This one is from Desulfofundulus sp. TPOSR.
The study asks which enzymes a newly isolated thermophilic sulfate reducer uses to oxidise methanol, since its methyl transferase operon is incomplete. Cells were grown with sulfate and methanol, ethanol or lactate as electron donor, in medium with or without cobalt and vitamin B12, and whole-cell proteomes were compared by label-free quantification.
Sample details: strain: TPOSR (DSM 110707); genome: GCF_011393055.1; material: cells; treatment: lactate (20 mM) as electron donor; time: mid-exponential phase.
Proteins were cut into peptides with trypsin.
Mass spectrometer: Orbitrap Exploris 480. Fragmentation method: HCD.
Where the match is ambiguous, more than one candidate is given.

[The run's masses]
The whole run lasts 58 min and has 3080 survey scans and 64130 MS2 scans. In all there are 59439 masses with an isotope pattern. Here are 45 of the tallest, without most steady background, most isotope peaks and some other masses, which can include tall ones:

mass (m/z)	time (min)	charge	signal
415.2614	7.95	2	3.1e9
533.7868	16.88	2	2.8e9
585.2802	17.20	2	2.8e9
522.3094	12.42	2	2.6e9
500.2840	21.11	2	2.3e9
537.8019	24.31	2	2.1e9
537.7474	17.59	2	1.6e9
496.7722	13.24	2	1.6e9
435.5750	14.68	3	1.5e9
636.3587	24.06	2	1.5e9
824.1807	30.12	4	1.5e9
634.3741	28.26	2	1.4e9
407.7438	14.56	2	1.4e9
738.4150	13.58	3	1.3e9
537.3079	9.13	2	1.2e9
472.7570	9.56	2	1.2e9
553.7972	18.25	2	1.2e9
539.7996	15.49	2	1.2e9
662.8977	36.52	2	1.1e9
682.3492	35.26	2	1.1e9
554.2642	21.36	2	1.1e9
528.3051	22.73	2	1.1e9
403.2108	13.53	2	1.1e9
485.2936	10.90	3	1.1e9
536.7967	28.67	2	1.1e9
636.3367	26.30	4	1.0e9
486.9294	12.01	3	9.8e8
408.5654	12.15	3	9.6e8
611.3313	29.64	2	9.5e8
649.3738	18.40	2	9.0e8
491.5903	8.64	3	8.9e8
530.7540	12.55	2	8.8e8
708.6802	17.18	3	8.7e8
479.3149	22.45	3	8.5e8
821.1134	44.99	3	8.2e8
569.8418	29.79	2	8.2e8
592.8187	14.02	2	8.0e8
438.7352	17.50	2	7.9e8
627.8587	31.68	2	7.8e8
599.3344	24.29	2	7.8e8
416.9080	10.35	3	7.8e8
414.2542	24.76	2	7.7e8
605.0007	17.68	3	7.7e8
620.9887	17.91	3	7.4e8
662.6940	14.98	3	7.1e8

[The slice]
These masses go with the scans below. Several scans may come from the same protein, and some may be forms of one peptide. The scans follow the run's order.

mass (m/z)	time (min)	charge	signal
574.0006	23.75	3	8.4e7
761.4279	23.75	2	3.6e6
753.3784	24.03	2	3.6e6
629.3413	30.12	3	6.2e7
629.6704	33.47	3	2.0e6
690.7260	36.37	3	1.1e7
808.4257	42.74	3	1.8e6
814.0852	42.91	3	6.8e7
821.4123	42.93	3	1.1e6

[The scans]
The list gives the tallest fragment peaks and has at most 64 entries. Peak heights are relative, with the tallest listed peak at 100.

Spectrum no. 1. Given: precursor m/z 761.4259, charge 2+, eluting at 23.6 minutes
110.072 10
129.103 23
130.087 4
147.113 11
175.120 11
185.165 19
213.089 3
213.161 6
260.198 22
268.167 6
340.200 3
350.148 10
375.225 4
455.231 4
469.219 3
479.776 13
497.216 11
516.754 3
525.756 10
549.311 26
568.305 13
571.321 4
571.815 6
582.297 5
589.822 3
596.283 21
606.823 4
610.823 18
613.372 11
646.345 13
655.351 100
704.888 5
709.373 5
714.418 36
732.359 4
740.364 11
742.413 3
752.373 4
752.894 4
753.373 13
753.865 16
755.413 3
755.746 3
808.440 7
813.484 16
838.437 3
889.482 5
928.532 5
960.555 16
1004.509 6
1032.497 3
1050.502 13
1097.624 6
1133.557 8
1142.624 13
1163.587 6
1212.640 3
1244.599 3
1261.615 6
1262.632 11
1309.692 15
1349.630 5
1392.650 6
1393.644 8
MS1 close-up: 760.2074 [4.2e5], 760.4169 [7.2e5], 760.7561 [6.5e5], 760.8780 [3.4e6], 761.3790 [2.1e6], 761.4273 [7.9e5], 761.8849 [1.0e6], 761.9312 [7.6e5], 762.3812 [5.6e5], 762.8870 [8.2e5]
Call: LVPDHFVPNKDIK (confident)
Matched peaks:
- 147.113: y1 +K
- 260.198: y2 +I
- 375.225: y3 +D
- 714.418: y6 +PNK
- 813.484: y7 +V
- 960.555: y8 +F
- 1097.624: y9 +H
- 549.311: y9++
- 1212.640: y10 +D
- 606.823: y10++
- 1309.692: y11 +P
- 655.351: y11++
- 704.888: y12++ +V
- 213.161: b2 +LV
- 709.373: b6
- 808.440: b7 +V
- 129.103: y1-H2O
- 130.087: y1-NH3
- 646.345: y11-H2O++
- 185.165: a2
- 213.089: int(PD)
- 340.200: int(PNK)
- 350.148: int(PDH)
- 497.216: int(PDHF)
- 596.283: int(PDHFV)
- 110.072: immonium H

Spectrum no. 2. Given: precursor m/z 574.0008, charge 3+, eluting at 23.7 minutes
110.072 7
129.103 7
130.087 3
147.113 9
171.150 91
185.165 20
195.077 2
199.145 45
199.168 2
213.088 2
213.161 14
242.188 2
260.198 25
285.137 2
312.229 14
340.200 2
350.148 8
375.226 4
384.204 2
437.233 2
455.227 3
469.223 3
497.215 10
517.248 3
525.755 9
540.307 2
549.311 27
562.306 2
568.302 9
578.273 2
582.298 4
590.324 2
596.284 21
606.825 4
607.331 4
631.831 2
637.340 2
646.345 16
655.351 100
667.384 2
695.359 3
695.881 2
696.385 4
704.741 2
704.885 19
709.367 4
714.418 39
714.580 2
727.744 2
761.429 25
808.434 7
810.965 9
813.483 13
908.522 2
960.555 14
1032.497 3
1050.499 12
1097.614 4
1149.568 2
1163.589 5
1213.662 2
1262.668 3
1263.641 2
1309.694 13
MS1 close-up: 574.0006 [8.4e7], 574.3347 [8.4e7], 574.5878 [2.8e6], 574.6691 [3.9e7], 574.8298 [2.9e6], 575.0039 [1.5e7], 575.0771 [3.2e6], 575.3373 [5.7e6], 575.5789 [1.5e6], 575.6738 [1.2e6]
Against scan 1, this peptide measures about 198.14 Da heavier. The two peak together, so the shorter may have broken off the longer in the ion source. Shared peaks include scan 1's y7, y8, y9, y9++, y10++, y11, y11++ and y12++.
Call: VVLVPDHFVPNKDIK (confident)
Matched peaks:
- 147.113: y1 +K
- 260.198: y2 +I
- 375.226: y3 +D
- 714.418: y6 +PNK
- 813.483: y7 +V
- 960.555: y8 +F
- 1097.614: y9 +H
- 549.311: y9++
- 606.825: y10++ +D
- 1309.694: y11 +P
- 655.351: y11++
- 704.885: y12++ +V
- 761.429: y13++ +L
- 810.965: y14++ +V
- 199.145: b2 +VV
- 312.229: b3 +L
- 129.103: y1-H2O
- 130.087: y1-NH3
- 242.188: y2-H2O
- 540.307: y9-H2O++
- 646.345: y11-H2O++
- 695.881: y12-H2O++
- 171.150: a2
- 185.165: int(VL-CO)
- 213.088: int(PD)
- 213.161: int(VL)
- 285.137: int(HF)
- 340.200: int(PNK)
- 350.148: int(PDH)
- 384.204: int(HFV)
- 455.227: int(PNKD)
- 497.215: int(PDHF)
- 596.284: int(PDHFV)
- 110.072: immonium H
- 607.331: y10++ 13C

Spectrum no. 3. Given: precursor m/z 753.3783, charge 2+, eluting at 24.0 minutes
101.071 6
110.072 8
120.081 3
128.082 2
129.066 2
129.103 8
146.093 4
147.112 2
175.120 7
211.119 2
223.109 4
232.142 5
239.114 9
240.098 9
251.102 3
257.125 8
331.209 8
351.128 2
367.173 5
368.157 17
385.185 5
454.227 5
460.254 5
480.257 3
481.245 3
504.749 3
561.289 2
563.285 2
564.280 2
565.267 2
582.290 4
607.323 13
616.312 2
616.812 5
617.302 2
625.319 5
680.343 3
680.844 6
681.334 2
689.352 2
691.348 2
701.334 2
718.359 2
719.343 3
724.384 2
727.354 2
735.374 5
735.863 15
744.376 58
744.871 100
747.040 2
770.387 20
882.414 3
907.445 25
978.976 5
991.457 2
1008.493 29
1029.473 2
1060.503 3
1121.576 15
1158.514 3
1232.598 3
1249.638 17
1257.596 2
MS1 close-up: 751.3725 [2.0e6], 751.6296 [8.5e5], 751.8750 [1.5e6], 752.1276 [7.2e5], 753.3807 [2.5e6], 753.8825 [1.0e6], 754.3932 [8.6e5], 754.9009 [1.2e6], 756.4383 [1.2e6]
Call: QQQLTHYFEVGR (confident)
Matched peaks:
- 175.120: y1 +R
- 232.142: y2 +G
- 331.209: y3 +V
- 460.254: y4 +E
- 607.323: y5 +F
- 770.387: y6 +Y
- 907.445: y7 +H
- 454.227: y7++
- 1008.493: y8 +T
- 504.749: y8++
- 1121.576: y9 +L
- 561.289: y9++
- 1249.638: y10 +Q
- 625.319: y10++
- 689.352: y11++ +Q
- 257.125: b2 +QQ
- 385.185: b3 +Q
- 616.312: y10-H2O++
- 616.812: y10-NH3++
- 680.343: y11-H2O++
- 680.844: y11-NH3++
- 239.114: b2-H2O
- 240.098: b2-NH3
- 367.173: b3-H2O
- 368.157: b3-NH3
- 480.257: b4-H2O
- 481.245: b4-NH3
- 582.290: b5-NH3
- 719.343: b6-NH3
- 882.414: b7-NH3
- 1257.596: b10-NH3
- 101.071: a1
- 744.376: p-H2O++
- 744.871: p-NH3++
- 110.072: immonium H
- 120.081: immonium F

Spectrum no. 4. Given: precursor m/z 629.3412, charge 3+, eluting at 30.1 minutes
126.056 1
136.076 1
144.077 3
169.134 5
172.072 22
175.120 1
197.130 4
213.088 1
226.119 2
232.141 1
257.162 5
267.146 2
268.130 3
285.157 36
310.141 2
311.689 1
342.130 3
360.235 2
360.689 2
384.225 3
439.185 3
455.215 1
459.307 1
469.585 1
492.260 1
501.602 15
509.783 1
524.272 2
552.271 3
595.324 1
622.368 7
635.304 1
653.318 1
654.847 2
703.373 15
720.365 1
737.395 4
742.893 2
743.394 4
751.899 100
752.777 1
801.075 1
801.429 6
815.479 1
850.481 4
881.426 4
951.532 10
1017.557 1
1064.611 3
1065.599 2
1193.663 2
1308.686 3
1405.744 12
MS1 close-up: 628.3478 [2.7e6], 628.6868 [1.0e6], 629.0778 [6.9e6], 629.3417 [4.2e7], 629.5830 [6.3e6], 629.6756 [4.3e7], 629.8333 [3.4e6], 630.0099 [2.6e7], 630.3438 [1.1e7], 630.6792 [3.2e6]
Call: NGIVPPDEITLDYVKGR (confident)
Matched peaks:
- 175.120: y1 +R
- 232.141: y2 +G
- 360.235: y3 +K
- 459.307: y4 +V
- 622.368: y5 +Y
- 311.689: y5++
- 737.395: y6 +D
- 850.481: y7 +L
- 951.532: y8 +T
- 1064.611: y9 +I
- 1193.663: y10 +E
- 1308.686: y11 +D
- 654.847: y11++
- 1405.744: y12 +P
- 703.373: y12++
- 751.899: y13++ +P
- 801.429: y14++ +V
- 172.072: b2 +NG
- 285.157: b3 +I
- 384.225: b4 +V
- 720.365: y6-NH3
- 360.689: y6-NH3++
- 742.893: y13-H2O++
- 743.394: y13-NH3++
- 267.146: b3-H2O
- 268.130: b3-NH3
- 144.077: a2
- 257.162: a3
- 169.134: int(VP-CO)
- 197.130: int(VP)
- 213.088: int(PD)
- 310.141: int(PPD)
- 342.130: int(PDE)
- 439.185: int(PPDE)
- 455.215: int(PDEI)
- 552.271: int(PPDEI)
- 653.318: int(PPDEIT)
- 136.076: immonium Y

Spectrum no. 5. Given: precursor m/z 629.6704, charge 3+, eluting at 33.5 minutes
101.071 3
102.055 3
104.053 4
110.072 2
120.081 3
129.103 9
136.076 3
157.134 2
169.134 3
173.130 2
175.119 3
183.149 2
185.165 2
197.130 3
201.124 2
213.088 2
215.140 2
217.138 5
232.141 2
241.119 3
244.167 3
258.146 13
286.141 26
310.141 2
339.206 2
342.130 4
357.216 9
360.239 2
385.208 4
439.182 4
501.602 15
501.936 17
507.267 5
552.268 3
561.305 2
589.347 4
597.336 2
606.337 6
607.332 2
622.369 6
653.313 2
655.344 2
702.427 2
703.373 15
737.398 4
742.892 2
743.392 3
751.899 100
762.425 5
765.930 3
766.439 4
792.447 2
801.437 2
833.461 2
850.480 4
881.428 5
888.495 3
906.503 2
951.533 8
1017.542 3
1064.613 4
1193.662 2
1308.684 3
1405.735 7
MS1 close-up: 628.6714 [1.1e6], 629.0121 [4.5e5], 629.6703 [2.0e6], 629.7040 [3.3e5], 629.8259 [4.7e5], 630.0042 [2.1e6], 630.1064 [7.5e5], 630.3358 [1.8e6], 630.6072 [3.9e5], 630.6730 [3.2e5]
Relative to scan 4, this peptide measures about 0.99 Da heavier. Shared peaks include that scan's y8, y9, y10, y11, y12, y12++, y13++ and y14++. Shifted by that mass: scan 4's b3 to 286.141, b4 to 385.208.
Call: N(deam)GIVPPDEITLDYVKGR (probable)
Matched peaks:
- 175.119: y1 +R
- 232.141: y2 +G
- 360.239: y3 +K
- 622.369: y5 +YV
- 737.398: y6 +D
- 850.480: y7 +L
- 951.533: y8 +T
- 1064.613: y9 +I
- 1193.662: y10 +E
- 597.336: y10++
- 1308.684: y11 +D
- 1405.735: y12 +P
- 703.373: y12++
- 751.899: y13++ +P
- 801.437: y14++ +V
- 286.141: b3 +N(deam)GI
- 385.208: b4 +V
- 833.461: y7-NH3
- 742.892: y13-H2O++
- 743.392: y13-NH3++
- 561.305: b6-H2O
- 258.146: a3
- 357.216: a4
- 169.134: int(VP-CO)
- 197.130: int(VP)
- 213.088: int(PD)
- 215.140: int(IT)
- 310.141: int(PPD)
- 342.130: int(PDE)
- 439.182: int(PPDE)
- 552.268: int(PPDEI)
- 653.313: int(PPDEIT)
- 102.055: immonium E
- 136.076: immonium Y

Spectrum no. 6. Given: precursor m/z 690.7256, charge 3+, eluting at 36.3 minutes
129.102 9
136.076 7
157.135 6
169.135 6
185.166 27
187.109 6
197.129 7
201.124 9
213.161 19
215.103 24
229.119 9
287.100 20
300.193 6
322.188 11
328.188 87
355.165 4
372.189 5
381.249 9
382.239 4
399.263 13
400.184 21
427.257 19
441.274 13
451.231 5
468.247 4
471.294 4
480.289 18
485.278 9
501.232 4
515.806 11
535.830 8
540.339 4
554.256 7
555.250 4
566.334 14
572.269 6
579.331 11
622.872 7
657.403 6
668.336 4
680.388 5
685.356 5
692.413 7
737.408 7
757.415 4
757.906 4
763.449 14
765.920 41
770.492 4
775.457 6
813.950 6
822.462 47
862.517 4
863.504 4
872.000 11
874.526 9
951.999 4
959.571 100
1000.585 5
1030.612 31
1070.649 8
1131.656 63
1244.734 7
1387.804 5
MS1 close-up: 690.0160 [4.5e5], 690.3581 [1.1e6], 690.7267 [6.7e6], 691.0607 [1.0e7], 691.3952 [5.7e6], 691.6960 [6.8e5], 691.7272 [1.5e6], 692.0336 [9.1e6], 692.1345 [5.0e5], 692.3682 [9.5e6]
Call: VDLVLGNDITAPVAIKEFR (confident)
Matched peaks:
- 322.188: y2 +FR
- 451.231: y3 +E
- 579.331: y4 +K
- 692.413: y5 +I
- 763.449: y6 +A
- 862.517: y7 +V
- 959.571: y8 +P
- 480.289: y8++
- 1030.612: y9 +A
- 515.806: y9++
- 1131.656: y10 +T
- 566.334: y10++
- 1244.734: y11 +I
- 622.872: y11++
- 680.388: y12++ +D
- 737.408: y13++ +N
- 765.920: y14++ +G
- 822.462: y15++ +L
- 872.000: y16++ +V
- 215.103: b2 +VD
- 328.188: b3 +L
- 427.257: b4 +V
- 540.339: b5 +L
- 813.950: y15-NH3++
- 187.109: a2
- 300.193: a3
- 399.263: a4
- 169.135: int(PV-CO)
- 185.166: int(LV-CO)
- 197.129: int(PV)
- 201.124: int(DL-CO)
- 213.161: int(LV)
- 229.119: int(DL)
- 287.100: int(GND)
- 381.249: int(PVAI)
- 400.184: int(LGND)
- 441.274: int(DLVL)

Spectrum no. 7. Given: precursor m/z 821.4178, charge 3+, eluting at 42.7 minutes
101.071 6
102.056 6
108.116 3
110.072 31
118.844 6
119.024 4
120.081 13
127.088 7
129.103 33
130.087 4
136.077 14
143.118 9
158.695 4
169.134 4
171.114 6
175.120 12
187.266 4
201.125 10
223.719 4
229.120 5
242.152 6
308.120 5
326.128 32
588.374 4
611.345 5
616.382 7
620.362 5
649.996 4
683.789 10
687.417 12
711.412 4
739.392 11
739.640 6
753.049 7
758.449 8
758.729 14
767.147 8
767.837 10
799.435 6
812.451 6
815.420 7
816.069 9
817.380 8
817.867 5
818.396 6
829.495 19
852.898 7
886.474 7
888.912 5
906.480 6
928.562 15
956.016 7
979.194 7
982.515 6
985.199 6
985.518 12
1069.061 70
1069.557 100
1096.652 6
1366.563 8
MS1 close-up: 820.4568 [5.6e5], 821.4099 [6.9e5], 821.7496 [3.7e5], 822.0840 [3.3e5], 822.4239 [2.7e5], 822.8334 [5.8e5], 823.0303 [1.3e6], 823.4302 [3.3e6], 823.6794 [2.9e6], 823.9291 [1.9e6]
Call: MGHPESEVYLSNPAVAAASAILGR with a sodium ion in place of a proton (+21.982 Da); the site is not settled (possible)
Matched peaks:
- 175.120: y1 +R
- 616.382: y6
- 687.417: y7 +A
- 758.449: y8 +A
- 829.495: y9 +A
- 928.562: y10 +V
- 1096.652: y12 +PA
- 956.016: y19++
- 1069.061: y21++ +PE
- 758.729: y22+++ +H
- 326.128: b3 +MGH
- 1366.563: b12
- 683.789: b12++
- 767.837: b14++ +PA
- 817.380: b15++ +V
- 852.898: b16++ +A
- 812.451: y9-NH3
- 308.120: b3-H2O
- 815.420: p-H2O+++
- 143.118: int(AV-CO)
- 171.114: int(AV)
- 201.125: int(LS)
- 242.152: int(AVA)
- 102.056: immonium E
- 110.072: immonium H
- 136.077: immonium Y
- 1069.557: y21++ 13C

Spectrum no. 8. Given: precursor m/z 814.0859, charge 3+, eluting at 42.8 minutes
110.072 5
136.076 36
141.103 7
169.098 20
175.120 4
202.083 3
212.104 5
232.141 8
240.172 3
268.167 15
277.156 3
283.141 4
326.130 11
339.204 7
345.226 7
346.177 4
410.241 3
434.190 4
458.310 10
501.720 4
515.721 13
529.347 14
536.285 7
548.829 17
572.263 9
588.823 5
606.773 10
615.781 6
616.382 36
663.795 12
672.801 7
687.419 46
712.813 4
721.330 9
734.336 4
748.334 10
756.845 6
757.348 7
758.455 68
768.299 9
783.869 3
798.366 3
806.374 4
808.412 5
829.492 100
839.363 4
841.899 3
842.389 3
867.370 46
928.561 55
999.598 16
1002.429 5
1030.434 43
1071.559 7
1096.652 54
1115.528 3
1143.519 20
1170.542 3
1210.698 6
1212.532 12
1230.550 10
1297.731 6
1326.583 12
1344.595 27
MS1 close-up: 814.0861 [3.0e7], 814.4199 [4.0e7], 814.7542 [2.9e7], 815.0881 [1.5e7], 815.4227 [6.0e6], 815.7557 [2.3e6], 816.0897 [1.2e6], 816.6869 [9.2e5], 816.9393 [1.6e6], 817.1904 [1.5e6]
Call: MGHPESEVYLSNPAVAAASAILGR (confident)
Matched peaks:
- 175.120: y1 +R
- 232.141: y2 +G
- 345.226: y3 +L
- 458.310: y4 +I
- 529.347: y5 +A
- 616.382: y6 +S
- 687.419: y7 +A
- 758.455: y8 +A
- 829.492: y9 +A
- 928.561: y10 +V
- 999.598: y11 +A
- 1096.652: y12 +P
- 548.829: y12++
- 1210.698: y13 +N
- 1297.731: y14 +S
- 326.130: b3 +MGH
- 768.299: b7
- 867.370: b8 +V
- 434.190: b8++
- 1030.434: b9 +Y
- 515.721: b9++
- 1143.519: b10 +L
- 572.263: b10++
- 1230.550: b11 +S
- 615.781: b11++
- 1344.595: b12 +N
- 672.801: b12++
- 721.330: b13++ +P
- 756.845: b14++ +A
- 806.374: b15++ +V
- 841.899: b16++ +A
- 1212.532: b11-H2O
- 606.773: b11-H2O++
- 1326.583: b12-H2O
- 663.795: b12-H2O++
- 712.813: b13-NH3++
- 748.334: b14-NH3++
- 1115.528: a10
- 808.412: p-NH3+++
- 141.103: int(PA-CO)
- 169.098: int(PA)
- 202.083: int(SN)
- 212.104: int(NP)
- 268.167: int(PAV)
- 277.156: int(YL)
- 283.141: int(NPA)
- 339.204: int(PAVA)
- 410.241: int(PAVAA)
- 110.072: immonium H
- 136.076: immonium Y
- 757.348: b14++ 13C

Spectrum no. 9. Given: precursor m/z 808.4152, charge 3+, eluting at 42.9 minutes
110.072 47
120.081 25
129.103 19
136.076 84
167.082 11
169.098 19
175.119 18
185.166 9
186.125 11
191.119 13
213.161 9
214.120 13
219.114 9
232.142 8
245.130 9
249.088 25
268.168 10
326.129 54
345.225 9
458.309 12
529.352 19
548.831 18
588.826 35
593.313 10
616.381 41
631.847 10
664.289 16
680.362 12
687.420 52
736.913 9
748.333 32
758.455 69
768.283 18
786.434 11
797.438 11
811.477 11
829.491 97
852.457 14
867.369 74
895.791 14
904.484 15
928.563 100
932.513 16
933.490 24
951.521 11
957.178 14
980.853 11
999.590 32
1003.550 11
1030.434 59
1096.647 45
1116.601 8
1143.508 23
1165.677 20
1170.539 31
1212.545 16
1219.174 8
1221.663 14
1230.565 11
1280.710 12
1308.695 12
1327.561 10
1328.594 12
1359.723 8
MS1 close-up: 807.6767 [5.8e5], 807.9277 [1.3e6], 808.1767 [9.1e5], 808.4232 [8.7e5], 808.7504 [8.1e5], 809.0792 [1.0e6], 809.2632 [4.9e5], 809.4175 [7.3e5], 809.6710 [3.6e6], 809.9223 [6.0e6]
Against scan 8, the neutral mass is about 17.01 Da lighter. The peaks in common include that scan's y6, y7, y8, y9, y10, y11, y12 and y12++. Moved by the same mass, divided by the ion's charge: that scan's b12 to 1327.561, b12++ to 664.289, b14++ to 748.333, y14 to 1280.710.
Call: MGHPESEVYLSN(-nh3)PAVAAASAILGR (probable)
Matched peaks:
- 175.119: y1 +R
- 232.142: y2 +G
- 345.225: y3 +L
- 458.309: y4 +I
- 529.352: y5 +A
- 616.381: y6 +S
- 687.420: y7 +A
- 758.455: y8 +A
- 829.491: y9 +A
- 928.563: y10 +V
- 999.590: y11 +A
- 1096.647: y12 +P
- 548.831: y12++
- 1280.710: y14 +SN(-nh3)
- 326.129: b3 +MGH
- 867.369: b8
- 1030.434: b9 +Y
- 1143.508: b10 +L
- 1230.565: b11 +S
- 1327.561: b12 +N(-nh3)
- 664.289: b12++
- 748.333: b14++ +PA
- 811.477: y9-H2O
- 588.826: y13-NH3++
- 631.847: y14-H2O++
- 1212.545: b11-H2O
- 169.098: int(PA)
- 214.120: int(AAA)
- 268.168: int(PAV)
- 110.072: immonium H
- 136.076: immonium Y

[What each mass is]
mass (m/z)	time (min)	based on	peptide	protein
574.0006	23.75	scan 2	VVLVPDHFVPNKDIK	leuC
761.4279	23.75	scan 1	LVPDHFVPNKDIK	leuC
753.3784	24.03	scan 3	QQQLTHYFEVGR	leuC
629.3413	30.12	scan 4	NGIVPPDEITLDYVKGR	leuC
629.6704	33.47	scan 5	N(deam)GIVPPDEITLDYVKGR	leuC
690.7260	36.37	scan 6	VDLVLGNDITAPVAIKEFR	leuC
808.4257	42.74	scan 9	MGHPESEVYLSN(-nh3)PAVAAASAILGR	leuC
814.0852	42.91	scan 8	MGHPESEVYLSNPAVAAASAILGR	leuC
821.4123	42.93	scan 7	MGHPESEVYLSNPAVAAASAILGR, carrying a sodium ion in place of a proton (+21.982 Da) at an undetermined site (only a guess)	leuC, if the peptide is right

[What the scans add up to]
- Scans 1, 2, 3, 4, 5, 6, 8 and 9: 6 peptides of 3-isopropylmalate dehydratase large subunit (leuC, A0A1M6E590, Desulfofundulus thermosubterraneus). These scans cover residues 29-47, 60-74, 88-99, 225-241 and 389-412 of its 420 residues. Scan 7 may belong here too.